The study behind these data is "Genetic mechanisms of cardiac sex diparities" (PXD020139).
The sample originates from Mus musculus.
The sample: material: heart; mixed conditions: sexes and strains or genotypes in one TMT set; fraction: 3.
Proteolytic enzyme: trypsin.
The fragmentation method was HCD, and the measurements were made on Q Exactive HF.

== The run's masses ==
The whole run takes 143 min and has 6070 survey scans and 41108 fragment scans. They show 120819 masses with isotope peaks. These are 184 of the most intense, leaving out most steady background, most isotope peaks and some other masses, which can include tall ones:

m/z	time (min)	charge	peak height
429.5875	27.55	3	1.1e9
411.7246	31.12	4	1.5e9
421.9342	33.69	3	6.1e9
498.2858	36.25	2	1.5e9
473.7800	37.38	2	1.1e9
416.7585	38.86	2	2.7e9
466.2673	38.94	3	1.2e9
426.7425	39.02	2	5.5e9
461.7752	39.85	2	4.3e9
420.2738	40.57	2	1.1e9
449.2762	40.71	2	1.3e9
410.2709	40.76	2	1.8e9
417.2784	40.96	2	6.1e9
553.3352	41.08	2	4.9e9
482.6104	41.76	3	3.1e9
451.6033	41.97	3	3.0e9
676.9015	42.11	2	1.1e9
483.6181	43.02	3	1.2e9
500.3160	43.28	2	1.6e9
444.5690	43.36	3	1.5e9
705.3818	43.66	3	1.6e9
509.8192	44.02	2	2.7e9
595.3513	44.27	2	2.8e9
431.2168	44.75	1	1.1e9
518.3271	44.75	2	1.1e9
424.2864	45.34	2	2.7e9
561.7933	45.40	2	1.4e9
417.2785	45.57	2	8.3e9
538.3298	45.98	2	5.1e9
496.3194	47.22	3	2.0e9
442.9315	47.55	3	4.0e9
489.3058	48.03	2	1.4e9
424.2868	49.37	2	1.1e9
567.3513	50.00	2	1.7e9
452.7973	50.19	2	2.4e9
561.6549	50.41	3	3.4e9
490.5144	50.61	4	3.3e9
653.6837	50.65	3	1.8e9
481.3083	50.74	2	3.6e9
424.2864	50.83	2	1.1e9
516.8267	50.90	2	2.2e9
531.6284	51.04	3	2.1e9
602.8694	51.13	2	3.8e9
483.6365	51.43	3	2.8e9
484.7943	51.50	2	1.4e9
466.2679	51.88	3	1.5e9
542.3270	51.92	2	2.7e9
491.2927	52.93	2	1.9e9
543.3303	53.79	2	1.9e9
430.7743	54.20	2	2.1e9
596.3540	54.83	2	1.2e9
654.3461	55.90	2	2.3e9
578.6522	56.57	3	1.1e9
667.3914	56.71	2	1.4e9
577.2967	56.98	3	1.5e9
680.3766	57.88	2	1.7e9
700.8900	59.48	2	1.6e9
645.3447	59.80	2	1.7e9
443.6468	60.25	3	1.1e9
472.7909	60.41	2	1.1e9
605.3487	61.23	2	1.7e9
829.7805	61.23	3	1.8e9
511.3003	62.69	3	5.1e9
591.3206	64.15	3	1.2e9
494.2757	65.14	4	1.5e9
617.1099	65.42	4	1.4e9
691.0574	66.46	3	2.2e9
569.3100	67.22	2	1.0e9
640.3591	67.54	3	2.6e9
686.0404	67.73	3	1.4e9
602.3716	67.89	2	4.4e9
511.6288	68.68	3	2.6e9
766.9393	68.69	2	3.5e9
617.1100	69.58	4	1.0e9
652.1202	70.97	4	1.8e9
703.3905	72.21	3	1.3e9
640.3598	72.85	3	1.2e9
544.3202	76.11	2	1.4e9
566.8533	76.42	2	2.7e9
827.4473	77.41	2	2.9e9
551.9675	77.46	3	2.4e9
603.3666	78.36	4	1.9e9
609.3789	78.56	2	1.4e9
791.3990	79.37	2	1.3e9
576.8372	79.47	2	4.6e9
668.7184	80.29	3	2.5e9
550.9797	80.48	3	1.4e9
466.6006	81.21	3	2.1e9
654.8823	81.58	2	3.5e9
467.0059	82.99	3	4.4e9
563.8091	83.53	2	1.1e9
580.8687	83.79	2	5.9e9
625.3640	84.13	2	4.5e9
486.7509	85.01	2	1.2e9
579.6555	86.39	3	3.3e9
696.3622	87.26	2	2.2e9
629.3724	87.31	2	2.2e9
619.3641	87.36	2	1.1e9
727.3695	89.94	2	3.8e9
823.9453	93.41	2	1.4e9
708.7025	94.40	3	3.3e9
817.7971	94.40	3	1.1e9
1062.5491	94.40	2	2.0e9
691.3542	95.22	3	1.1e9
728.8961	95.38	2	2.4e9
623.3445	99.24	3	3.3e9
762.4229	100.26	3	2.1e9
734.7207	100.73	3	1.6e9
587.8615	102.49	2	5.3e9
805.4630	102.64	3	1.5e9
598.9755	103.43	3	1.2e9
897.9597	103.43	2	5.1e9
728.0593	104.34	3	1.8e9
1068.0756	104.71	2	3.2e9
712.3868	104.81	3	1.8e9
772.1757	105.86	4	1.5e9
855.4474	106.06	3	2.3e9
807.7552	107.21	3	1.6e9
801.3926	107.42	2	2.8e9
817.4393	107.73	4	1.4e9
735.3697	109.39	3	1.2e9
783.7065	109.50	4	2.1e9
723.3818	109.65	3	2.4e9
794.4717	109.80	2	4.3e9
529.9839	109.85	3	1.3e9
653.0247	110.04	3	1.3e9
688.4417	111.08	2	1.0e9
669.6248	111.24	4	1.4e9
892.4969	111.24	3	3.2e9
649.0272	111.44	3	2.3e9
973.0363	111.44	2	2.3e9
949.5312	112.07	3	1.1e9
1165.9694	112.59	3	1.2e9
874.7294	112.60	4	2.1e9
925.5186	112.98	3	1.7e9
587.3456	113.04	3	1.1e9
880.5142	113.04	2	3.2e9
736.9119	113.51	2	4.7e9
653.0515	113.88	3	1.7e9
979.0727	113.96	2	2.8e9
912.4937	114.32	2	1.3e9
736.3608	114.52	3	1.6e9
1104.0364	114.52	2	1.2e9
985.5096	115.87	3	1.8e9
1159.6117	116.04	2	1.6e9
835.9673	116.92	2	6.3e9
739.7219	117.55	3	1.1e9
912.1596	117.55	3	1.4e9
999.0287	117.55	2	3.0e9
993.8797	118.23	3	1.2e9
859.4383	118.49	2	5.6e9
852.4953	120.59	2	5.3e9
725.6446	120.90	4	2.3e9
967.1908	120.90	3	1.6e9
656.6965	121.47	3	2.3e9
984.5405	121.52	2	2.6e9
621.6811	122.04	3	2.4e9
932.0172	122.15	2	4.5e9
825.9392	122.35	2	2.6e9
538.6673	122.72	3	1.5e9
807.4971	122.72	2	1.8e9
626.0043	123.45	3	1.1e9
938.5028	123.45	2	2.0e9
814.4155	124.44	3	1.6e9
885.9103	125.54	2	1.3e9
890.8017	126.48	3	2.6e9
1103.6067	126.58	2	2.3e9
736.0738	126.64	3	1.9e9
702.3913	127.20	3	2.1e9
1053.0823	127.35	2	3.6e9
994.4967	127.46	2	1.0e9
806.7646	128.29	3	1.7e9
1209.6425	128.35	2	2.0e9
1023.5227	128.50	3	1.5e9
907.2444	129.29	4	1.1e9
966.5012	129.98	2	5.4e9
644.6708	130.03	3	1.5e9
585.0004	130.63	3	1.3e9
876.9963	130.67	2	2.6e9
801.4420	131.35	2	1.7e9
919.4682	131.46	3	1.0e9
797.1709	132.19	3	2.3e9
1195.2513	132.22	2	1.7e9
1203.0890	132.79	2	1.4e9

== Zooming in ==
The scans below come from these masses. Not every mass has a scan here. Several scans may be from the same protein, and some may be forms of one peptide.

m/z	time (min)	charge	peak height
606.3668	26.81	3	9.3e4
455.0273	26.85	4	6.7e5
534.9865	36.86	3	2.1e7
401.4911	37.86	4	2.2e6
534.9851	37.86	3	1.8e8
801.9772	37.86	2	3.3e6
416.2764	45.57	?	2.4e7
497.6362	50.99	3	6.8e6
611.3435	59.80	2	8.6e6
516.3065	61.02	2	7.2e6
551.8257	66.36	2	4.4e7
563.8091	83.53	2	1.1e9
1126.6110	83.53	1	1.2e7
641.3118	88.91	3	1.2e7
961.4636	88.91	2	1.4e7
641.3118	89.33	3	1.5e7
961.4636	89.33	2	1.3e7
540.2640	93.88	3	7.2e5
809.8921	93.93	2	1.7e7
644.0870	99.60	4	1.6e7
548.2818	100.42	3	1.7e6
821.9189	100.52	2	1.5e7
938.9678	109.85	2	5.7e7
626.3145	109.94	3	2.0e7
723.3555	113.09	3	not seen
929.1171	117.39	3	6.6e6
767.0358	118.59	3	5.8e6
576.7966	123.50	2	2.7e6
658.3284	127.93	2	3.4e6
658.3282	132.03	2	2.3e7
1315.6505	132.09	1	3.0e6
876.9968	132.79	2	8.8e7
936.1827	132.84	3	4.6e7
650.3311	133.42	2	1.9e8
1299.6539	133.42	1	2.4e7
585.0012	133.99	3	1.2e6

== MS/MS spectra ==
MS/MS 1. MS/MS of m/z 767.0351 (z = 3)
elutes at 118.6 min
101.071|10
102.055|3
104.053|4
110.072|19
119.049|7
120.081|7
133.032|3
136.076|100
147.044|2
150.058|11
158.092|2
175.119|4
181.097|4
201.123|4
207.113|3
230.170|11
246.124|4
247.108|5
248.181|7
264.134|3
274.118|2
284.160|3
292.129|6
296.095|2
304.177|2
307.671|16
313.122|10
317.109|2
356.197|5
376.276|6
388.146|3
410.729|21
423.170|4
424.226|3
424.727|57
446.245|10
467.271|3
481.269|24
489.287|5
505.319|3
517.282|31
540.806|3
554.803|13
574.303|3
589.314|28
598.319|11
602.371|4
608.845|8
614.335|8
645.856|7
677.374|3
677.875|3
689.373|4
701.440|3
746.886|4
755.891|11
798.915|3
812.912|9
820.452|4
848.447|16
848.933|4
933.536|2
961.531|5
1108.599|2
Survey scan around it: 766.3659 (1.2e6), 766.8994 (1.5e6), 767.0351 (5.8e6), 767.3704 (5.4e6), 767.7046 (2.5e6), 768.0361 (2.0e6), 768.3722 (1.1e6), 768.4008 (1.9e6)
Interpretation: [+229.1629]-SEAPPHIFSISDNAYQYM (confident, 99%)
Fragment ions: 101.071 imm. Q | 102.055 imm. E | 104.053 imm. M | 110.072 imm. H | 120.081 imm. F | 136.076 imm. Y | 150.058 y1 | 201.123 internal SI | 230.170 tag ion | 264.134 internal YQ-CO | 292.129 internal YQ | 313.122 y2 | 317.109 internal SDN | 388.146 internal SDNA | 423.170 y3-H2O | 424.727 b6 2+ | 446.245 b2 | 481.269 b7 2+ | 489.287 a3 | 517.282 b3 | 554.803 b8 2+ | 589.314 b9-H2O 2+ | 598.319 b9 2+ | 614.335 b4 | 645.856 b10-H2O 2+ | 689.373 b11-H2O 2+ | 746.886 b12-H2O 2+ | 755.891 b12 2+ | 812.912 b13 2+ | 820.452 a6 | 848.447 b6 | 933.536 a7 | 961.531 b7 | 1108.599 b8

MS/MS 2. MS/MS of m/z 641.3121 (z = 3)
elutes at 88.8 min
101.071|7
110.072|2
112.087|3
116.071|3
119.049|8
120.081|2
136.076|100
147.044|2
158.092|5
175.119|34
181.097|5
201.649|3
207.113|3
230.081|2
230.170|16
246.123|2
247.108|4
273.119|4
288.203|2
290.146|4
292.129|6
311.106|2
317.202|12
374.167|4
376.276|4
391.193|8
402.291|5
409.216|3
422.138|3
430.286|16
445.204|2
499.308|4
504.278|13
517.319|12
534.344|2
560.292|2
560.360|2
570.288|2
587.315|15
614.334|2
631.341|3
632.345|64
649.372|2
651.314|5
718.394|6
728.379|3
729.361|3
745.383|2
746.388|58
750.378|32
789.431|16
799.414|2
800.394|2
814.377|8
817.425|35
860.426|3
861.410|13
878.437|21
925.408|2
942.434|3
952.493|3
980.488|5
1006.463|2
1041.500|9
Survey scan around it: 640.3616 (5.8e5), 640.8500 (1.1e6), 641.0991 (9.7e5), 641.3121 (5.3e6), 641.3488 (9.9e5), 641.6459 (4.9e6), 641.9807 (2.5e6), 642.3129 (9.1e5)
Interpretation: [+229.1629]-SISDNAYQYM[+15.9949]LTDR (confident, 99%)
Fragment ions: 101.071 imm. Q | 112.087 imm. R-NH3 | 136.076 imm. Y | 158.092 y1-NH3 | 175.119 y1 | 230.170 tag ion | 273.119 y2-NH3 | 290.146 y2 | 292.129 internal YQ | 311.106 internal YM[+15.9949] | 317.202 b1 | 374.167 y3-NH3 | 391.193 y3 | 402.291 a2 | 430.286 b2 | 499.308 b3-H2O | 504.278 y4 | 517.319 b3 | 587.315 y5-CH4SO | 614.334 b4-H2O | 632.345 b4 | 651.314 y5 | 718.394 a5 | 728.379 b5-H2O | 729.361 b5-NH3 | 746.388 b5 | 750.378 y6-CH4SO | 789.431 a6 | 799.414 b6-H2O | 800.394 b6-NH3 | 814.377 y6 | 817.425 b6 | 878.437 y7-CH4SO | 925.408 y7-NH3 | 942.434 y7 | 952.493 a7 | 980.488 b7 | 1041.500 y8-CH4SO

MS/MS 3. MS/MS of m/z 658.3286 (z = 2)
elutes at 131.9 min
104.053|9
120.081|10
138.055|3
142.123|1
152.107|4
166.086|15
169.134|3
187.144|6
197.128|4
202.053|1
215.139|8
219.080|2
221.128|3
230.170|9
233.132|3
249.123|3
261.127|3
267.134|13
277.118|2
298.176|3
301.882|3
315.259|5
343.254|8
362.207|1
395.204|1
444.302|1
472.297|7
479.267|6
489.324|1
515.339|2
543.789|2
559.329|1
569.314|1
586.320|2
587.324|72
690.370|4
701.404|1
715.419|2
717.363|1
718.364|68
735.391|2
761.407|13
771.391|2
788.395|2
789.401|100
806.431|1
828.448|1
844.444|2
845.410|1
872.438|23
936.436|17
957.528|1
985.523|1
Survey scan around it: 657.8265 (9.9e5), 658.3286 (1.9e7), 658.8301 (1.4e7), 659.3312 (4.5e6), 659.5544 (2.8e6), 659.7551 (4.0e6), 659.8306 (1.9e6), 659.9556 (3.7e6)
Interpretation: [+229.1629]-IEDMAM[+15.9949]LTF (confident, 99%)
Fragment ions: 104.053 imm. M | 120.081 imm. F | 166.086 y1 | 187.144 internal LT-CO | 197.128 internal LT-H2O | 215.139 internal LT | 219.080 internal AM[+15.9949] | 230.170 tag ion | 233.132 internal M[+15.9949]L-CO | 249.123 y2-H2O | 261.127 internal M[+15.9949]L | 267.134 y2 | 315.259 a1 | 343.254 b1 | 362.207 y3-H2O | 444.302 a2 | 472.297 b2 | 559.329 a3 | 569.314 b3-H2O | 587.324 b3 | 690.370 a4 | 718.364 b4 | 761.407 a5 | 771.391 b5-H2O | 789.401 b5 | 872.438 b6-CH4SO | 936.436 b6 | 985.523 b7-CH4SO

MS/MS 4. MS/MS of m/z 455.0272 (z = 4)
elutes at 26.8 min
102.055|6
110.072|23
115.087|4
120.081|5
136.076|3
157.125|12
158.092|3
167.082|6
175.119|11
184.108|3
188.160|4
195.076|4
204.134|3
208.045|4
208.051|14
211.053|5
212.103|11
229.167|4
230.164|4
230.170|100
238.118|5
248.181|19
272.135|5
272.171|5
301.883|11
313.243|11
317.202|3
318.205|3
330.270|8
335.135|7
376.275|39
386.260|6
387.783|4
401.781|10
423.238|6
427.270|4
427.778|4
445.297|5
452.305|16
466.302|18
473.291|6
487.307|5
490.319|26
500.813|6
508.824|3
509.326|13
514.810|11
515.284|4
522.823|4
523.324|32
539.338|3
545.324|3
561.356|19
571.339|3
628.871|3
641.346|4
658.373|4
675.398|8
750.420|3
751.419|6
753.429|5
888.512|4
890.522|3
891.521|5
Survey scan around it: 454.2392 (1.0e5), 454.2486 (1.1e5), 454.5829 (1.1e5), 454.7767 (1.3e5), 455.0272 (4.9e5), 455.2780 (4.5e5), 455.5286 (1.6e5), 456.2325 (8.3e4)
Interpretation: SK[+229.1629]K[+229.1629]ENPNANK[+229.1629] (confident, 99%)
Fragment ions: 102.055 imm. E | 230.170 tag ion | 376.275 y1 | 401.781 b3 2+ | 445.297 b2 | 466.302 b4 2+ | 473.291 y2-NH3 | 490.319 y2 | 514.810 b5-NH3 2+ | 523.324 b5 2+ | 561.356 y3 | 628.871 b7 2+ | 658.373 y4-NH3 | 675.398 y4

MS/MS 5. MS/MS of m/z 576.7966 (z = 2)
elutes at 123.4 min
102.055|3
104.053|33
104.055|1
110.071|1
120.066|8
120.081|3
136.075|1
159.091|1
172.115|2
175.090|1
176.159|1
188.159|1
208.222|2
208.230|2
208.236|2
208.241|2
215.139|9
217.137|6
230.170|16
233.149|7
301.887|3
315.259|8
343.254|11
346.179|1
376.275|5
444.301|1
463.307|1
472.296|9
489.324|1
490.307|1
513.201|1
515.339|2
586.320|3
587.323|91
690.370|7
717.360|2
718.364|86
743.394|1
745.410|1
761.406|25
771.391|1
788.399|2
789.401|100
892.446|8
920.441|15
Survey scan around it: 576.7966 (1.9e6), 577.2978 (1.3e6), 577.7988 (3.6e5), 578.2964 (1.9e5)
Compared with scan 3, the neutral mass is about 163.06 Da lighter. Recurring here: scan 3's b1, b2, b3, b4 and b5.
Interpretation: [+229.1629]-IEDMAMLT (confident, 99%)
Fragment ions: 102.055 y1-H2O | 104.053 imm. M | 120.066 y1 | 215.139 y2-H2O | 230.170 tag ion | 233.149 y2 | 315.259 a1 | 343.254 b1 | 346.179 y3-H2O | 444.301 a2 | 472.296 b2 | 587.323 b3 | 690.370 a4 | 718.364 b4 | 761.406 a5 | 771.391 b5-H2O | 789.401 b5 | 892.446 a6 | 920.441 b6

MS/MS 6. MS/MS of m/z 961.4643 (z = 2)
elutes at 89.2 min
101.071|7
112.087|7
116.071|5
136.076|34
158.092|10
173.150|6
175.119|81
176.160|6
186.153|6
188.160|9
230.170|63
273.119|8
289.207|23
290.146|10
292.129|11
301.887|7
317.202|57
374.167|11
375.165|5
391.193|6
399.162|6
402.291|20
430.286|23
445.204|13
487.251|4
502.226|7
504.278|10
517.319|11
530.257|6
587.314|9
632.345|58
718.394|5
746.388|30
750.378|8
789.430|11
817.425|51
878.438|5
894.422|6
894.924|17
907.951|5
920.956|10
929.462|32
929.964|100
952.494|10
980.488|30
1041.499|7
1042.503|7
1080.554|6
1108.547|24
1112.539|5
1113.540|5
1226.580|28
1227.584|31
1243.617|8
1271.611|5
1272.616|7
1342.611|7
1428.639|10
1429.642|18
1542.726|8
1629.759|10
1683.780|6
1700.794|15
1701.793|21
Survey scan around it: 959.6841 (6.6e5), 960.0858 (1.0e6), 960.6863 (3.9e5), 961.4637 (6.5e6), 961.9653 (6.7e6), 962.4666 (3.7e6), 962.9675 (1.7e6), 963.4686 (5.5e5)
The same neutral mass as scan 2, in a different charge state and at about the same time. The peaks in common include that scan's b4, b5, b6, b7, y1, y2, y3 and y4.
Interpretation: [+229.1629]-SISDNAYQYM[+15.9949]LTDR (confident, 99%)
Fragment ions: 101.071 imm. Q | 112.087 imm. R-NH3 | 136.076 imm. Y | 158.092 y1-NH3 | 175.119 y1 | 230.170 tag ion | 273.119 y2-NH3 | 289.207 a1 | 290.146 y2 | 292.129 internal YQ | 317.202 b1 | 374.167 y3-NH3 | 391.193 y3 | 402.291 a2 | 430.286 b2 | 487.251 y4-NH3 | 504.278 y4 | 517.319 b3 | 587.314 y5-CH4SO | 632.345 b4 | 718.394 a5 | 746.388 b5 | 750.378 y6-CH4SO | 789.430 a6 | 817.425 b6 | 878.438 y7-CH4SO | 929.462 prec-CH4SO 2+ | 952.494 a7 | 980.488 b7 | 1041.499 y8-CH4SO | 1042.503 y8-CH4SO M+1 | 1080.554 a8 | 1108.547 b8 | 1112.539 y9-CH4SO | 1113.540 y9-CH4SO M+1 | 1226.580 y10-CH4SO | 1227.584 y10-CH4SO M+1 | 1243.617 a9 | 1271.611 b9 | 1272.616 b9 M+1 | 1428.639 y12-CH4SO | 1429.642 y12-CH4SO M+1

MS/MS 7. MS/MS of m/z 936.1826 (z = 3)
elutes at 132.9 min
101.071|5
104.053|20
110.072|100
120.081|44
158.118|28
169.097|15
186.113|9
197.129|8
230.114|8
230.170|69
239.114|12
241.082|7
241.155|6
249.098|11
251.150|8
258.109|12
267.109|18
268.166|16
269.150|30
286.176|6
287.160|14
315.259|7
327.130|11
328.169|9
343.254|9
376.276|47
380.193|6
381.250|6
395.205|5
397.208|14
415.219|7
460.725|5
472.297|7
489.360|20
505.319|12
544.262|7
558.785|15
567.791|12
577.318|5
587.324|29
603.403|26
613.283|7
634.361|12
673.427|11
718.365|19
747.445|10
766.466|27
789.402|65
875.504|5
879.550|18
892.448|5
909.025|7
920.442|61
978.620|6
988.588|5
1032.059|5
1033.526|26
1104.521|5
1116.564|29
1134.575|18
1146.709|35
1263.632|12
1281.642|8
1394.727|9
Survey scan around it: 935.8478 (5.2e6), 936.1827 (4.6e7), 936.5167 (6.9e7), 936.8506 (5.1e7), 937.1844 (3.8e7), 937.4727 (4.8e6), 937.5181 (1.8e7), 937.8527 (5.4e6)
Relative to scan 5, the neutral mass is about 1653.95 Da heavier. Shared peaks include that scan's b1, b2, b3, b4, b5 and b6.
Interpretation: [+229.1629]-IEDMAMLTFLHEPAVLYNLK[+229.1629] (confident, 99%)
Fragment ions: 104.053 imm. M | 110.072 imm. H | 120.081 imm. F | 169.097 internal PA | 230.170 tag ion | 239.114 internal HE-CO | 249.098 internal HE-H2O | 251.150 internal LH | 267.109 internal HE | 268.166 internal PAV | 315.259 a1 | 343.254 b1 | 376.276 y1 | 380.193 internal LHE | 381.250 internal PAVL | 397.208 internal EPAV | 472.297 b2 | 489.360 y2 | 587.324 b3 | 603.403 y3 | 718.365 b4 | 766.466 y4 | 789.402 b5 | 879.550 y5 | 892.448 a6 | 920.442 b6 | 978.620 y6 | 1033.526 b7 | 1116.564 b8-H2O | 1134.575 b8 | 1146.709 y8 | 1263.632 b9-H2O | 1281.642 b9 | 1394.727 b10

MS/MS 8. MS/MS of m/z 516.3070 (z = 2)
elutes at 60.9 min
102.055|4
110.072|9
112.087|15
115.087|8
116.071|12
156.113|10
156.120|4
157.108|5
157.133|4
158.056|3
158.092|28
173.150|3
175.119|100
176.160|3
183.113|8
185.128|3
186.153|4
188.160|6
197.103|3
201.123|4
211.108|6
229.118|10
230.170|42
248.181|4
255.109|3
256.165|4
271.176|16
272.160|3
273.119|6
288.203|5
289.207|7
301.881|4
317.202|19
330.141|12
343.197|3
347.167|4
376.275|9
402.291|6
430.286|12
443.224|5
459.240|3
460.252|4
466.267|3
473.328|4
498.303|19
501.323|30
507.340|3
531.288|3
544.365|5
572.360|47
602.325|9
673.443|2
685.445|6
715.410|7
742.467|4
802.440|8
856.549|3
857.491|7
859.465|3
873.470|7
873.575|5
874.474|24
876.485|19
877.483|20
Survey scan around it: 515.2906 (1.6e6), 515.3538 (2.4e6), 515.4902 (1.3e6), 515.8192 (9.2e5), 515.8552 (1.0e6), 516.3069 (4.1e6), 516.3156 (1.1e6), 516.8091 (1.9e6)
Interpretation: [+229.1629]-SIAAIGDR (confident, 99%)
Fragment ions: 112.087 imm. R-NH3 | 157.108 y1-H2O | 157.133 internal IA-CO | 158.092 y1-NH3 | 175.119 y1 | 185.128 internal IA | 230.170 tag ion | 256.165 internal IAA | 273.119 y2-NH3 | 289.207 a1 | 317.202 b1 | 330.141 y3-NH3 | 347.167 y3 | 402.291 a2 | 430.286 b2 | 443.224 y4-NH3 | 460.252 y4 | 473.328 a3 | 501.323 b3 | 531.288 y5 | 544.365 a4 | 572.360 b4 | 602.325 y6 | 685.445 b5 | 715.410 y7 | 742.467 b6 | 857.491 b7

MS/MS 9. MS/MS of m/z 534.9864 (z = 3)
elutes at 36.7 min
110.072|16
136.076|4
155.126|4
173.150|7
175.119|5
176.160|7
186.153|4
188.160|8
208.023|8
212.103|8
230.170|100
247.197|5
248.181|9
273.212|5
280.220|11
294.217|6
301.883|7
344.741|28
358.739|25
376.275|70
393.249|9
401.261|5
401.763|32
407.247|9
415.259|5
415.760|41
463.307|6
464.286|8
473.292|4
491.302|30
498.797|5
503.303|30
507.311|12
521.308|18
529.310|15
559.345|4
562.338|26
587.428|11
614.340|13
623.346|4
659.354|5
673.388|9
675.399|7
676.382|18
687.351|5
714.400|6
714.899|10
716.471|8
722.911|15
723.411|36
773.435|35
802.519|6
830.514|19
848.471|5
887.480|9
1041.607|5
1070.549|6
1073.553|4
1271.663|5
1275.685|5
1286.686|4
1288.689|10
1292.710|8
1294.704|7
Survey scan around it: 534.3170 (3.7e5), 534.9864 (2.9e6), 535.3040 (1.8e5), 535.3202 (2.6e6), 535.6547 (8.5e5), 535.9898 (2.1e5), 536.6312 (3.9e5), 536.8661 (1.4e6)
Interpretation: [+229.1629]-K[+229.1629]ENPNAN[+0.9840]K[+229.1629] (confident, 99%)
Fragment ions: 212.103 internal NP | 230.170 tag ion | 294.217 b1 2+ | 358.739 b2 2+ | 376.275 y1 | 407.247 b3-NH3 2+ | 415.760 b3 2+ | 464.286 b4 2+ | 473.292 y2-H2O | 491.302 y2 | 521.308 b5 2+ | 529.310 prec-NH3 3+ | 562.338 y3 | 587.428 b1 | 614.340 b7 2+ | 659.354 y4-NH3 | 676.382 y4 | 716.471 b2 | 773.435 y5 | 802.519 a3 | 830.514 b3 | 887.480 y6 | 1041.607 b5

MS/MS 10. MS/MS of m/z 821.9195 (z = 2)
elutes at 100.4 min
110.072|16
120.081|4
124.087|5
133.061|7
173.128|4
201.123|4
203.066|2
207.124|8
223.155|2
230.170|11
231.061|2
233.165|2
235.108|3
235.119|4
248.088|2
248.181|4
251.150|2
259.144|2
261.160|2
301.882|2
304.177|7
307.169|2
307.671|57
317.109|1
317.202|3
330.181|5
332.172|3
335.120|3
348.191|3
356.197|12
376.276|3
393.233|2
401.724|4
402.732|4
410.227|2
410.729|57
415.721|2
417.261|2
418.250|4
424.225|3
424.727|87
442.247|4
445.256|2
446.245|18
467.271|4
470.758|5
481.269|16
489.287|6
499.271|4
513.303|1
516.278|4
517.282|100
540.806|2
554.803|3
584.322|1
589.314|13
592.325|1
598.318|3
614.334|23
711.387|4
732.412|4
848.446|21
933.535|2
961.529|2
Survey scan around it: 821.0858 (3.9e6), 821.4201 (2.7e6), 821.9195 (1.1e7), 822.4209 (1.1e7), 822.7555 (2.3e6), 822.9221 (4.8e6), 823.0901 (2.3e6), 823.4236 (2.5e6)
Compared with scan 1, this peptide measures about 656.26 Da lighter. The peaks in common include scan 1's b3, b4, b6, b6 2+, b7, b7 2+, b8 2+ and b9 2+.
Interpretation: [+229.1629]-SEAPPHIFSISDN (confident, 99%)
Fragment ions: 110.072 imm. H | 120.081 imm. F | 133.061 y1 | 173.128 internal SI-CO | 201.123 internal SI | 203.066 internal SD | 207.124 internal PH-CO | 223.155 internal HI-CO | 230.170 tag ion | 231.061 y2-NH3 | 233.165 internal IF-CO | 235.108 internal FS | 235.119 internal PH | 248.088 y2 | 251.150 internal HI | 261.160 internal IF | 317.109 y3-H2O | 317.202 b1 | 330.181 internal IFS-H2O | 332.172 internal PPH | 335.120 y3 | 348.191 internal IFS | 415.721 b6-H2O 2+ | 418.250 a2 | 424.727 b6 2+ | 445.256 internal PPHI | 446.245 b2 | 481.269 b7 2+ | 489.287 a3 | 499.271 b3-H2O | 517.282 b3 | 554.803 b8 2+ | 589.314 b9-H2O 2+ | 592.325 internal PPHIF | 598.318 b9 2+ | 614.334 b4 | 711.387 b5 | 848.446 b6 | 933.535 a7 | 961.529 b7

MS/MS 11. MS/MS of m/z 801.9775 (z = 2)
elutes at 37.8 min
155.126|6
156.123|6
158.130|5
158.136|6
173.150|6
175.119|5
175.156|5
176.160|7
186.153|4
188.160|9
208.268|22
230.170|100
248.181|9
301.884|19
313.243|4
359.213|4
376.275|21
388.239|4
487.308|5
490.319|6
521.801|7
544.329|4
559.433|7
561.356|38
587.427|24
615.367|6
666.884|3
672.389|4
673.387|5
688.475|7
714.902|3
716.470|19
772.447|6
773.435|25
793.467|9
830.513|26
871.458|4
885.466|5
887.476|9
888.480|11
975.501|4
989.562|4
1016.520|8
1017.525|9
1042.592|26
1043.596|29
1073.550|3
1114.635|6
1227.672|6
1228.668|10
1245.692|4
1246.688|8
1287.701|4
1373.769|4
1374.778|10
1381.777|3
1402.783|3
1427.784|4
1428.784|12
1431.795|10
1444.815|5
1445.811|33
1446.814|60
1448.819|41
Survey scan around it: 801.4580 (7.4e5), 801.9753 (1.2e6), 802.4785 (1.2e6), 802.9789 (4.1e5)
The same neutral mass as scan 9, at another charge. A modification may sit on another residue here, which would move the fragments between the two sites. Shared peaks include scan 9's b1, b2, b3, y1, y5 and y6.
Interpretation: [+229.1629]-K[+229.1629]ENPN[+0.9840]ANK[+229.1629] (confident, 99%)
Fragment ions: 230.170 tag ion | 376.275 y1 | 490.319 y2 | 521.801 b5 2+ | 544.329 y3-NH3 | 559.433 a1 | 561.356 y3 | 587.427 b1 | 688.475 a2 | 716.470 b2 | 773.435 y5 | 793.467 prec-NH3 2+ | 830.513 b3 | 887.476 y6 | 1016.520 y7 | 1017.525 y7 M+1 | 1042.592 b5 | 1043.596 b5 M+1 | 1227.672 b7

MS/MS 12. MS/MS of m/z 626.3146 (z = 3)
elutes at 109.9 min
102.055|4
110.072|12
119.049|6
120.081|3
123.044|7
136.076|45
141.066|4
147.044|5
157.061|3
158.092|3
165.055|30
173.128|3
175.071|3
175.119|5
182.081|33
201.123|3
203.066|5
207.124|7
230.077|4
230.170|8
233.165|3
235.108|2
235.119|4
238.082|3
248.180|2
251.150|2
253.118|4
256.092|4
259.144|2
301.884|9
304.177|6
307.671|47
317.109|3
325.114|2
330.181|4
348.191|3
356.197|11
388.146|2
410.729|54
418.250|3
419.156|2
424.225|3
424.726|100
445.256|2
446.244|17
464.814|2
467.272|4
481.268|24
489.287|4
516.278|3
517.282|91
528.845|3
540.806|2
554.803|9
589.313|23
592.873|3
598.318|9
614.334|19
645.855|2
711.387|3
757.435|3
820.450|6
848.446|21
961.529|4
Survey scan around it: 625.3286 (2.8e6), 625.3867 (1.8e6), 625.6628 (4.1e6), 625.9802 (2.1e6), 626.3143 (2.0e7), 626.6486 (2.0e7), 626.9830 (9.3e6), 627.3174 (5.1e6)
Relative to scan 10, the neutral mass is about 234.10 Da heavier. Recurring here: that scan's b4, b5, b6, b6 2+, b7, b7 2+, b8 2+ and b9 2+.
Interpretation: [+229.1629]-SEAPPHIFSISDNAY (confident, 99%)
Fragment ions: 102.055 imm. E | 110.072 imm. H | 120.081 imm. F | 136.076 imm. Y | 173.128 internal SI-CO | 175.071 internal SD-CO | 182.081 y1 | 201.123 internal SI | 203.066 internal SD | 207.124 internal PH-CO | 230.077 internal DN | 230.170 tag ion | 235.108 y2-H2O | 235.119 internal PH | 251.150 internal HI | 253.118 y2 | 317.109 internal SDN | 330.181 internal IFS-H2O | 348.191 internal IFS | 388.146 internal SDNA | 418.250 a2 | 424.726 b6 2+ | 445.256 internal PPHI | 446.244 b2 | 481.268 b7 2+ | 489.287 a3 | 517.282 b3 | 554.803 b8 2+ | 589.313 b9-H2O 2+ | 598.318 b9 2+ | 614.334 b4 | 645.855 b10-H2O 2+ | 711.387 b5 | 820.450 a6 | 848.446 b6 | 961.529 b7

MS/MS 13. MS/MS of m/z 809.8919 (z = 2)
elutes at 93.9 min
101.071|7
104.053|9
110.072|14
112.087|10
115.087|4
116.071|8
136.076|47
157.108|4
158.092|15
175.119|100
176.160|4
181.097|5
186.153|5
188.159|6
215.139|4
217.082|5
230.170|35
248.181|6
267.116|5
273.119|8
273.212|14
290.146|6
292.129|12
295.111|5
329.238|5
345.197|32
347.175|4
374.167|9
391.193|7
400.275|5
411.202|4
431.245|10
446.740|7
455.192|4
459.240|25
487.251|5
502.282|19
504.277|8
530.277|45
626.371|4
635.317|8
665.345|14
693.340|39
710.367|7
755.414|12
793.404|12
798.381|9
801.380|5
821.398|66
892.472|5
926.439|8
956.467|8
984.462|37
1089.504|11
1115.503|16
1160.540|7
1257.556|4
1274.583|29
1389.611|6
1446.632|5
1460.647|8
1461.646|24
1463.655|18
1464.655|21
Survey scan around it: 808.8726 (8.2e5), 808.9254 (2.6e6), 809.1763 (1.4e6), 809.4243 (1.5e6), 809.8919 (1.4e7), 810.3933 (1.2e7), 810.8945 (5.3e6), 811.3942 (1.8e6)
Compared with scan 6, the neutral mass is about 303.14 Da lighter. Recurring here: that scan's y1, y2, y3 and y4.
Interpretation: [+229.1629]-DNAYQYMLTDR (confident, 99%)
Fragment ions: 101.071 imm. Q | 104.053 imm. M | 112.087 imm. R-NH3 | 136.076 imm. Y | 157.108 y1-H2O | 158.092 y1-NH3 | 175.119 y1 | 215.139 internal LT | 217.082 internal TD | 230.170 tag ion | 267.116 internal YM-CO | 273.119 y2-NH3 | 290.146 y2 | 292.129 internal YQ | 295.111 internal YM | 345.197 b1 | 374.167 y3-NH3 | 391.193 y3 | 431.245 a2 | 455.192 internal YQY | 459.240 b2 | 487.251 y4-NH3 | 502.282 a3 | 504.277 y4 | 530.277 b3 | 635.317 y5 | 665.345 a4 | 693.340 b4 | 793.404 a5 | 798.381 y6 | 801.380 prec-NH3 2+ | 821.398 b5 | 926.439 y7 | 956.467 a6 | 984.462 b6 | 1089.504 y8 | 1115.503 b7 | 1160.540 y9 | 1257.556 y10-NH3 | 1274.583 y10

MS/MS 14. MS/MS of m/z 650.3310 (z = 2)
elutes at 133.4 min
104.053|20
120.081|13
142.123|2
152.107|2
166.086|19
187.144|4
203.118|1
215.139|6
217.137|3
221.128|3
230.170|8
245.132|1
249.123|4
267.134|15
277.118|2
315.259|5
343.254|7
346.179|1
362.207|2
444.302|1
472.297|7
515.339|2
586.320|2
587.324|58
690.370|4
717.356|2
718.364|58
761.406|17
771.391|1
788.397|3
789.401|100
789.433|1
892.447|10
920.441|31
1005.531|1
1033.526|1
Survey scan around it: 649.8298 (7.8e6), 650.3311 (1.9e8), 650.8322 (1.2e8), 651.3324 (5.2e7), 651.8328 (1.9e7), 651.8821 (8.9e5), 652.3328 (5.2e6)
Against scan 3, this peptide measures about 16.00 Da lighter. Recurring here: that scan's b1, b2, b3, b4, b5, y1 and y2. Moved by the same mass: that scan's b6 to 920.441.
Interpretation: [+229.1629]-IEDMAMLTF (confident, 99%)
Fragment ions: 104.053 imm. M | 120.081 imm. F | 166.086 y1 | 187.144 internal LT-CO | 215.139 internal LT | 217.137 internal ML-CO | 230.170 tag ion | 245.132 internal ML | 249.123 y2-H2O | 267.134 y2 | 315.259 a1 | 343.254 b1 | 346.179 internal MLT | 362.207 y3-H2O | 444.302 a2 | 472.297 b2 | 587.324 b3 | 690.370 a4 | 718.364 b4 | 761.406 a5 | 771.391 b5-H2O | 789.401 b5 | 892.447 a6 | 920.441 b6 | 1005.531 a7 | 1033.526 b7

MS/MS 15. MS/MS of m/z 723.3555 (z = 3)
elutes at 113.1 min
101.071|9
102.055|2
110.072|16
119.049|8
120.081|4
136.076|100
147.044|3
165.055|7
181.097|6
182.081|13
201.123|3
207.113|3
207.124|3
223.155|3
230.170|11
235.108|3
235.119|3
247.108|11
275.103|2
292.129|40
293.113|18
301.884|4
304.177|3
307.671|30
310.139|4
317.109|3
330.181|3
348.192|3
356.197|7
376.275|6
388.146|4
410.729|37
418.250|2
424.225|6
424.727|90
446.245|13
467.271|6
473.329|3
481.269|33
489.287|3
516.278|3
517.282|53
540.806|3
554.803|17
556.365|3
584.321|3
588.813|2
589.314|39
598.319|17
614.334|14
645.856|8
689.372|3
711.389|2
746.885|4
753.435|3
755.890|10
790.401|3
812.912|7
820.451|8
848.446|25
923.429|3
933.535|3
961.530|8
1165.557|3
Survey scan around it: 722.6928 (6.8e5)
Compared with scan 1, the neutral mass is about 131.04 Da lighter. Recurring here: that scan's b6, b6 2+, b7, b7 2+, b8 2+, b9 2+, b12 2+ and b13 2+. Shifted by that mass: that scan's y2 to 182.081 (y1 here).
Interpretation: [+229.1629]-SEAPPHIFSISDNAYQY (confident, 99%)
Fragment ions: 101.071 imm. Q | 102.055 imm. E | 110.072 imm. H | 120.081 imm. F | 136.076 imm. Y | 182.081 y1 | 201.123 internal SI | 207.113 internal FS-CO | 207.124 internal PH-CO | 230.170 tag ion | 235.108 internal FS | 235.119 internal PH | 292.129 y2-H2O | 293.113 y2-NH3 | 310.139 y2 | 317.109 internal SDN | 330.181 internal IFS-H2O | 348.192 internal IFS | 388.146 internal SDNA | 418.250 a2 | 424.727 b6 2+ | 446.245 b2 | 481.269 b7 2+ | 489.287 a3 | 517.282 b3 | 554.803 b8 2+ | 589.314 b9-H2O 2+ | 598.319 b9 2+ | 614.334 b4 | 645.856 b10-H2O 2+ | 689.372 b11-H2O 2+ | 711.389 b5 | 746.885 b12-H2O 2+ | 755.890 b12 2+ | 812.912 b13 2+ | 820.451 a6 | 848.446 b6 | 933.535 a7 | 961.530 b7

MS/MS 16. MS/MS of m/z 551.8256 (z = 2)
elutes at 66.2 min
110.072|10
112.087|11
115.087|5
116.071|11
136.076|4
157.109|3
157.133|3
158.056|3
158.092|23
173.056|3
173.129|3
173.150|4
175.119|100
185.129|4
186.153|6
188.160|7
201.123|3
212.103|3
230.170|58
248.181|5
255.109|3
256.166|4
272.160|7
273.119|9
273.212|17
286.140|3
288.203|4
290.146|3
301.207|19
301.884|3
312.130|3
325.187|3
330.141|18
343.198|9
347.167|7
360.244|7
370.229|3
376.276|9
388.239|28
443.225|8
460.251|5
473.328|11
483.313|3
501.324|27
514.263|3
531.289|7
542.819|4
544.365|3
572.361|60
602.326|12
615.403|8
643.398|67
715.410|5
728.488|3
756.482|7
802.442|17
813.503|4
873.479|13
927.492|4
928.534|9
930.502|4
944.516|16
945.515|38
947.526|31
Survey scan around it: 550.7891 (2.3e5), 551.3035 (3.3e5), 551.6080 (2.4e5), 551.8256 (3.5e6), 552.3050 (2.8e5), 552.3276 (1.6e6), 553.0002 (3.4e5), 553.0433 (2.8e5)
Against scan 8, the neutral mass is about 71.04 Da heavier. Recurring here: that scan's y1, y3, y4, y5, y6 and y7. Moved by the same mass: that scan's b1 to 388.239 (b2 here), b2 to 501.324 (b3 here), b3 to 572.361 (b4 here), b4 to 643.398 (b5 here), b5 to 756.482 (b6 here).
Interpretation: [+229.1629]-ASIAAIGDR (confident, 99%)
Fragment ions: 112.087 imm. R-NH3 | 157.109 y1-H2O | 157.133 internal IA-CO | 158.092 y1-NH3 | 173.056 internal GD | 173.129 internal SI-CO | 175.119 y1 | 185.129 internal IA | 201.123 internal SI | 230.170 tag ion | 256.166 internal IAA | 272.160 internal SIA | 273.119 y2-NH3 | 273.212 a1 | 286.140 internal IGD | 290.146 y2 | 301.207 b1 | 330.141 y3-NH3 | 343.198 internal SIAA | 347.167 y3 | 360.244 a2 | 370.229 b2-H2O | 388.239 b2 | 443.225 y4-NH3 | 460.251 y4 | 473.328 a3 | 483.313 b3-H2O | 501.324 b3 | 514.263 y5-NH3 | 531.289 y5 | 542.819 prec-H2O 2+ | 544.365 a4 | 572.361 b4 | 602.326 y6 | 615.403 a5 | 643.398 b5 | 715.410 y7 | 728.488 a6 | 756.482 b6 | 802.442 y8 | 813.503 b7 | 928.534 b8

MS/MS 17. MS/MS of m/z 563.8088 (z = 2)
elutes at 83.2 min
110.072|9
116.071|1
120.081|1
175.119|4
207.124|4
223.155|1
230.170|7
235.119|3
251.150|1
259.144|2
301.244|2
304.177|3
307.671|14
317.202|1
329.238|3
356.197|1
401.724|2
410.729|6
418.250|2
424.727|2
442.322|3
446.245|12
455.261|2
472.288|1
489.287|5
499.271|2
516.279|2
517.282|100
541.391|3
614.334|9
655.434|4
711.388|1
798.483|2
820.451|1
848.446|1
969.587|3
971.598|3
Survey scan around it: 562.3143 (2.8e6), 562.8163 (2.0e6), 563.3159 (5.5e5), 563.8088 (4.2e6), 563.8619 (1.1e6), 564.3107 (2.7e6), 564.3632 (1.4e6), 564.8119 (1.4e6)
Against scan 10, the neutral mass is about 516.22 Da lighter. Shared peaks include that scan's b1, b2, b3, b4, b5, b6 and b6 2+.
Interpretation: [+229.1629]-SEAPPHIF (confident, 98%)
Fragment ions: 110.072 imm. H | 120.081 imm. F | 207.124 internal PH-CO | 223.155 internal HI-CO | 230.170 tag ion | 235.119 internal PH | 251.150 internal HI | 317.202 b1 | 418.250 a2 | 424.727 b6 2+ | 446.245 b2 | 489.287 a3 | 499.271 b3-H2O | 517.282 b3 | 614.334 b4 | 711.388 b5 | 820.451 a6 | 848.446 b6

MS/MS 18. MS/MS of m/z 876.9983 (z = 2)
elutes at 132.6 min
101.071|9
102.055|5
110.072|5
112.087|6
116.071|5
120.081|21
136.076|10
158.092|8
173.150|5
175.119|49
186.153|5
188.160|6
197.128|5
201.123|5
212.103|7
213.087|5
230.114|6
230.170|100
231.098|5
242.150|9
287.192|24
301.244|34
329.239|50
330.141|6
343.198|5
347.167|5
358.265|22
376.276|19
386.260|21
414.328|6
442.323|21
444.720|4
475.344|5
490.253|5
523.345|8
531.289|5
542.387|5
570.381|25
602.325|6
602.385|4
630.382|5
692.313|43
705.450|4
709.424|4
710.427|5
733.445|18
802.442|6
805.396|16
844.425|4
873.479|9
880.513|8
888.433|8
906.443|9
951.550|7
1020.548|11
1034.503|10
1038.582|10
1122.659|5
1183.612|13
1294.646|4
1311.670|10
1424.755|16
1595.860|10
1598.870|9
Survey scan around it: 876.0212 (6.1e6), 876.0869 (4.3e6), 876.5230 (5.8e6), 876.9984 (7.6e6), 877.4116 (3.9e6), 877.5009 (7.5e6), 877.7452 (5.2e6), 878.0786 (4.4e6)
Relative to scan 16, this peptide measures about 650.35 Da heavier. Shared peaks include that scan's y1, y3, y5, y6 and y8. Shifted by that mass: scan 16's b1 to 951.550 (b6 here), b2 to 1038.582 (b7 here).
Interpretation: [+229.1629]-VIQYFASIAAIGDR (confident, 99%)
Fragment ions: 101.071 imm. Q | 112.087 imm. R-NH3 | 120.081 imm. F | 136.076 imm. Y | 158.092 y1-NH3 | 175.119 y1 | 201.123 internal SI | 230.170 tag ion | 242.150 internal IQ | 301.244 a1 | 329.239 b1 | 330.141 y3-NH3 | 343.198 internal ASIA | 347.167 y3 | 414.328 a2 | 442.323 b2 | 531.289 y5 | 542.387 a3 | 570.381 b3 | 602.325 y6 | 705.450 a4 | 733.445 b4 | 802.442 y8 | 873.479 y9 | 880.513 b5 | 951.550 b6 | 1020.548 y10 | 1038.582 b7 | 1183.612 y11 | 1294.646 y12-NH3 | 1311.670 y12 | 1424.755 y13

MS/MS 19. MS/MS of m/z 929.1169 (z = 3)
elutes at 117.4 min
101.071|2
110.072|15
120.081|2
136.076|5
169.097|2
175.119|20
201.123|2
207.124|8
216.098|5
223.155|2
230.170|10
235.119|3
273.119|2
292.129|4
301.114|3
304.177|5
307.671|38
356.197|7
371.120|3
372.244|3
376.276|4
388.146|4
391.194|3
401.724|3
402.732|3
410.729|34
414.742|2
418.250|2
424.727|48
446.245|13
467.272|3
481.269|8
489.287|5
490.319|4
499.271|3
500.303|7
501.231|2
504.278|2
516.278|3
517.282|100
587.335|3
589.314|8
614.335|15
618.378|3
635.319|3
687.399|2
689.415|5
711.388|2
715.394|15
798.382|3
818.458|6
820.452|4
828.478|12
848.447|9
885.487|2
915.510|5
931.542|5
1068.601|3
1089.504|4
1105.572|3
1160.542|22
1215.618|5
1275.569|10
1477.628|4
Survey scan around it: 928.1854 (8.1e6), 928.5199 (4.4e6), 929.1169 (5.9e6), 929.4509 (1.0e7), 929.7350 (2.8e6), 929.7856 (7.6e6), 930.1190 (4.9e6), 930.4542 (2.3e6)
Relative to scan 1, this peptide measures about 486.25 Da heavier. Recurring here: that scan's b2, b3, b4, b6, b6 2+ and b7 2+.
Interpretation: [+229.1629]-SEAPPHIFSISDN[+0.9840]AYQYMLTDR (confident, 99%)
Fragment ions: 101.071 imm. Q | 110.072 imm. H | 120.081 imm. F | 136.076 imm. Y | 169.097 internal AP | 175.119 y1 | 201.123 internal SI | 207.124 internal PH-CO | 230.170 tag ion | 235.119 internal PH | 273.119 y2-NH3 | 292.129 internal YQ | 391.194 y3 | 418.250 a2 | 424.727 b6 2+ | 446.245 b2 | 481.269 b7 2+ | 489.287 a3 | 499.271 b3-H2O | 504.278 y4 | 517.282 b3 | 589.314 b9-H2O 2+ | 614.335 b4 | 635.319 y5 | 711.388 b5 | 798.382 y6 | 820.452 a6 | 848.447 b6 | 1089.504 y8 | 1160.542 y9 | 1275.569 y10 | 1477.628 y12

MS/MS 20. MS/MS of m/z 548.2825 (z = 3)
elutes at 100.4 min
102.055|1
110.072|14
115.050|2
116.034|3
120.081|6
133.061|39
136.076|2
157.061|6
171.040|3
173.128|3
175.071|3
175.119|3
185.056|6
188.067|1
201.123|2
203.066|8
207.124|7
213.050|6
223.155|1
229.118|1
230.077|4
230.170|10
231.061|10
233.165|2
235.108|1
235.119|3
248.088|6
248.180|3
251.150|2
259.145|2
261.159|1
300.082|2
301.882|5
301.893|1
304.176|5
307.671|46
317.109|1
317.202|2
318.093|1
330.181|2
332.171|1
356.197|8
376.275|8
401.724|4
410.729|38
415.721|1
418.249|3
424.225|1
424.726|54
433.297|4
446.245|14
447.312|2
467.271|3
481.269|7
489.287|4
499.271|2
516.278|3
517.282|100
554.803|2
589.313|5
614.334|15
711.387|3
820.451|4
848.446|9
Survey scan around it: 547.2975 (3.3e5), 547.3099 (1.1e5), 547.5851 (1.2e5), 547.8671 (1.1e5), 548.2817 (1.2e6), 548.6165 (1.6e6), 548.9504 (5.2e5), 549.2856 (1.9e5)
Same neutral mass as scan 10, at another charge and at about the same time. Recurring here: that scan's b4, b5, b6, b6 2+, b7 2+, b8 2+, y1 and y2.
Interpretation: [+229.1629]-SEAPPHIFSISDN (confident, 99%)
Fragment ions: 102.055 imm. E | 110.072 imm. H | 115.050 y1-H2O | 116.034 y1-NH3 | 120.081 imm. F | 133.061 y1 | 173.128 internal SI-CO | 175.071 internal SD-CO | 185.056 internal SD-H2O | 201.123 internal SI | 203.066 internal SD | 207.124 internal PH-CO | 223.155 internal HI-CO | 230.077 y2-H2O | 230.170 tag ion | 231.061 y2-NH3 | 233.165 internal IF-CO | 235.108 internal FS | 235.119 internal PH | 248.088 y2 | 251.150 internal HI | 261.159 internal IF | 317.109 y3-H2O | 317.202 b1 | 318.093 y3-NH3 | 332.171 internal PPH | 415.721 b6-H2O 2+ | 418.249 a2 | 424.726 b6 2+ | 446.245 b2 | 481.269 b7 2+ | 489.287 a3 | 499.271 b3-H2O | 517.282 b3 | 554.803 b8 2+ | 589.313 b9-H2O 2+ | 614.334 b4 | 711.387 b5 | 820.451 a6 | 848.446 b6

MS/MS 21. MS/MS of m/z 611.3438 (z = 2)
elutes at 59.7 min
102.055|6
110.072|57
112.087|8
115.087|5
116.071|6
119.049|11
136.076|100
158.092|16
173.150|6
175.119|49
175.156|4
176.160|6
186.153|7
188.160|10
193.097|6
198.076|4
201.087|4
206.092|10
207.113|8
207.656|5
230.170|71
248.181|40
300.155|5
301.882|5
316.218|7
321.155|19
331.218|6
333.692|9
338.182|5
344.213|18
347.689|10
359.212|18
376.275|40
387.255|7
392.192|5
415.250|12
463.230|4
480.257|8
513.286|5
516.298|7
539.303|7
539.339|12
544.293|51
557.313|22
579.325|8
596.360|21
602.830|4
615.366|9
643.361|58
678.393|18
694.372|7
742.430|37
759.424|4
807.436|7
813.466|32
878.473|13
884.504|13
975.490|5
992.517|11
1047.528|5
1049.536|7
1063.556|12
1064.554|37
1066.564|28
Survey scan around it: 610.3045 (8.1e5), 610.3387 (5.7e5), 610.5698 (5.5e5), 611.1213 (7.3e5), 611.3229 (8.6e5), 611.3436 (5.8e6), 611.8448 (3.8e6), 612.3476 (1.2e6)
Interpretation: [+229.1629]-NAEVVAAYR (confident, 99%)
Fragment ions: 102.055 imm. E | 112.087 imm. R-NH3 | 136.076 imm. Y | 158.092 y1-NH3 | 175.119 y1 | 201.087 internal AE | 230.170 tag ion | 300.155 internal AEV | 316.218 a1 | 321.155 y2-NH3 | 338.182 y2 | 344.213 b1 | 387.255 a2 | 392.192 y3-NH3 | 415.250 b2 | 463.230 y4-NH3 | 480.257 y4 | 516.298 a3 | 544.293 b3 | 579.325 y5 | 602.830 prec-NH3 2+ | 615.366 a4 | 643.361 b4 | 678.393 y6 | 742.430 b5 | 807.436 y7 | 813.466 b6 | 878.473 y8 | 884.504 b7

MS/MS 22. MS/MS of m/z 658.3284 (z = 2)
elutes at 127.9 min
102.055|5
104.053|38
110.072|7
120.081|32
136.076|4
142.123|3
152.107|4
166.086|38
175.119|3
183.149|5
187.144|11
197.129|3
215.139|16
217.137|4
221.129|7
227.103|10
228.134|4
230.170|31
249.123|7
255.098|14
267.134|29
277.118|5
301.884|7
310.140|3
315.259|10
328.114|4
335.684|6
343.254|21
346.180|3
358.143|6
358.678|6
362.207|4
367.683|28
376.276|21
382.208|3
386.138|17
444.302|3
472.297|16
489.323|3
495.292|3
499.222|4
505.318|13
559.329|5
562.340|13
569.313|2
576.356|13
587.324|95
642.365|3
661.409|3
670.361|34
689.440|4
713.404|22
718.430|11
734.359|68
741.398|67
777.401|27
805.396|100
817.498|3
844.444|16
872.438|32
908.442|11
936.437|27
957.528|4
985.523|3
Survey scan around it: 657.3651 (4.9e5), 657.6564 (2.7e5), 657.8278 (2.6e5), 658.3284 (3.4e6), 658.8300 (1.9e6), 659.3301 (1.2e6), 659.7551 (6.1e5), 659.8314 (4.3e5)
Same precursor as scan 3, but 4 min earlier. A modification may sit on another residue here, which would move the fragments between the two sites. Recurring here: that scan's b1, b2, b3, b6, y1 and y2.
Interpretation: [+229.1629]-IEDM[+15.9949]AMLTF (confident, 99%)
Fragment ions: 102.055 imm. E | 104.053 imm. M | 120.081 imm. F | 166.086 y1 | 187.144 internal LT-CO | 197.129 internal LT-H2O | 215.139 internal LT | 230.170 tag ion | 249.123 y2-H2O | 267.134 y2 | 315.259 a1 | 343.254 b1 | 346.180 internal MLT | 362.207 y3-H2O | 444.302 a2 | 472.297 b2 | 559.329 a3 | 569.313 b3-H2O | 587.324 b3 | 670.361 b4-CH4SO | 734.359 b4 | 741.398 b5-CH4SO | 777.401 a5 | 805.396 b5 | 872.438 b6-CH4SO | 908.442 a6 | 936.437 b6 | 985.523 b7-CH4SO

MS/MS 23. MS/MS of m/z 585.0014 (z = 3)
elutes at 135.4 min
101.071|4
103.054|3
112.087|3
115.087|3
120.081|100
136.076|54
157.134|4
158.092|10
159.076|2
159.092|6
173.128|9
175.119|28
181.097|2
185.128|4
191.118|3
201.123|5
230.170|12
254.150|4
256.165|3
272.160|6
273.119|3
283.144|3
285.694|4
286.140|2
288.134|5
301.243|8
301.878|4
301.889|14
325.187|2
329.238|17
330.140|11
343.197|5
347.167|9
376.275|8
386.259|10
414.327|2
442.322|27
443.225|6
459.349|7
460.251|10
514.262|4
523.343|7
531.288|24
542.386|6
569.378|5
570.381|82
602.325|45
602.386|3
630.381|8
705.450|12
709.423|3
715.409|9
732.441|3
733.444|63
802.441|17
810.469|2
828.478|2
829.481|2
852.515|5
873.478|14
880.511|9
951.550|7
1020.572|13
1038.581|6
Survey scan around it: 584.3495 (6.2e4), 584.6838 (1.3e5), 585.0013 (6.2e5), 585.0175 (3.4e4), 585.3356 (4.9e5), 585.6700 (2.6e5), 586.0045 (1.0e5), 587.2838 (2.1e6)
The same neutral mass as scan 18, in a different charge state, but 3 min later. Recurring here: scan 18's b6, b7, y1, y3, y5, y6, y8 and y9.
Interpretation: [+229.1629]-VIQYFASIAAIGDR (confident, 99%)
Fragment ions: 101.071 imm. Q | 112.087 imm. R-NH3 | 120.081 imm. F | 136.076 imm. Y | 157.134 internal IA-CO | 158.092 y1-NH3 | 159.076 internal AS | 173.128 internal SI-CO | 175.119 y1 | 185.128 internal IA | 201.123 internal SI | 230.170 tag ion | 254.150 internal ASI-H2O | 256.165 internal IAA | 272.160 internal ASI | 273.119 y2-NH3 | 286.140 internal IGD | 301.243 a1 | 329.238 b1 | 330.140 y3-NH3 | 343.197 internal ASIA | 347.167 y3 | 414.327 a2 | 442.322 b2 | 443.225 y4-NH3 | 460.251 y4 | 514.262 y5-NH3 | 531.288 y5 | 542.386 a3 | 570.381 b3 | 602.325 y6 | 705.450 a4 | 715.409 y7 | 733.444 b4 | 802.441 y8 | 852.515 a5 | 873.478 y9 | 880.511 b5 | 951.550 b6 | 1020.572 b7-H2O | 1038.581 b7

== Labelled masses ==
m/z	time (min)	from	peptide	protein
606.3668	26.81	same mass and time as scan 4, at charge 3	SK[+229.1629]K[+229.1629]ENPNANK[+229.1629]	Myh6
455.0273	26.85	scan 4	SK[+229.1629]K[+229.1629]ENPNANK[+229.1629]	Myh6
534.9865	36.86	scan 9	[+229.1629]-K[+229.1629]ENPNAN[+0.9840]K[+229.1629]	Myh6
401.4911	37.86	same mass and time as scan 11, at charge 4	[+229.1629]-K[+229.1629]ENPN[+0.9840]ANK[+229.1629]	Myh6
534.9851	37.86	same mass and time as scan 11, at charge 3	[+229.1629]-K[+229.1629]ENPN[+0.9840]ANK[+229.1629]	Myh6
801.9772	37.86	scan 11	[+229.1629]-K[+229.1629]ENPN[+0.9840]ANK[+229.1629]	Myh6
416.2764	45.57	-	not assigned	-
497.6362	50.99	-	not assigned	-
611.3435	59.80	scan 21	[+229.1629]-NAEVVAAYR	Myh6 (or a close relative)
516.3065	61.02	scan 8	[+229.1629]-SIAAIGDR	Myh6
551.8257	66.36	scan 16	[+229.1629]-ASIAAIGDR	Myh6
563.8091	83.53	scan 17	[+229.1629]-SEAPPHIF	Myh6 (or a close relative)
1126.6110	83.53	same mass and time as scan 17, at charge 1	[+229.1629]-SEAPPHIF	Myh6 (or a close relative)
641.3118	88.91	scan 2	[+229.1629]-SISDNAYQYM[+15.9949]LTDR	Myh6 (or a close relative)
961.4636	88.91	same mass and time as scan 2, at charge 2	[+229.1629]-SISDNAYQYM[+15.9949]LTDR	Myh6 (or a close relative)
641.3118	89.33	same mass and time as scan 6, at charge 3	[+229.1629]-SISDNAYQYM[+15.9949]LTDR	Myh6 (or a close relative)
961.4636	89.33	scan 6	[+229.1629]-SISDNAYQYM[+15.9949]LTDR	Myh6 (or a close relative)
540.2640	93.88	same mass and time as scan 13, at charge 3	[+229.1629]-DNAYQYMLTDR	Myh6 (or a close relative)
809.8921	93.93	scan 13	[+229.1629]-DNAYQYMLTDR	Myh6 (or a close relative)
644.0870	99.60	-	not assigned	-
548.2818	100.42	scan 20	[+229.1629]-SEAPPHIFSISDN	Myh6 (or a close relative)
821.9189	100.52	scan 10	[+229.1629]-SEAPPHIFSISDN	Myh6 (or a close relative)
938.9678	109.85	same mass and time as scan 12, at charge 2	[+229.1629]-SEAPPHIFSISDNAY	Myh6 (or a close relative)
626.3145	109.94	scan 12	[+229.1629]-SEAPPHIFSISDNAY	Myh6 (or a close relative)
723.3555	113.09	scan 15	[+229.1629]-SEAPPHIFSISDNAYQY	Myh6 (or a close relative)
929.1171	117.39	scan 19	[+229.1629]-SEAPPHIFSISDN[+0.9840]AYQYMLTDR	Myh6 (or a close relative)
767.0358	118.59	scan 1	[+229.1629]-SEAPPHIFSISDNAYQYM	Myh6 (or a close relative)
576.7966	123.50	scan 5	[+229.1629]-IEDMAMLT	Myh6 (or a close relative)
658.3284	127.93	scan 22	[+229.1629]-IEDM[+15.9949]AMLTF	Myh6 (or a close relative)
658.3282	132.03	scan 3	[+229.1629]-IEDMAM[+15.9949]LTF	Myh6 (or a close relative)
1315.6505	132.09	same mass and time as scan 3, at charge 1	[+229.1629]-IEDMAM[+15.9949]LTF	Myh6 (or a close relative)
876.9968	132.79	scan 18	[+229.1629]-VIQYFASIAAIGDR	Myh6
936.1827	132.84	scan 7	[+229.1629]-IEDMAMLTFLHEPAVLYNLK[+229.1629]	Myh6 (or a close relative)
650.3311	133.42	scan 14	[+229.1629]-IEDMAMLTF	Myh6 (or a close relative)
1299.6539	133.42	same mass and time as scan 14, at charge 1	[+229.1629]-IEDMAMLTF	Myh6 (or a close relative)
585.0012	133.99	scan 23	[+229.1629]-VIQYFASIAAIGDR	Myh6

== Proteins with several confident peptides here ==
- Scans 1, 2, 3, 4, 5, 6, 7, 8, 9, 10, 11, 12, 13, 14, 15, 16, 17, 18, 19, 20, 21, 22 and 23: 17 peptides of Myosin-6 (Myh6, Q02566). These scans cover residues 87-106, 135-143, 148-169 and 191-214 of its 1938 residues. 12 of the peptides could also come from a close relative.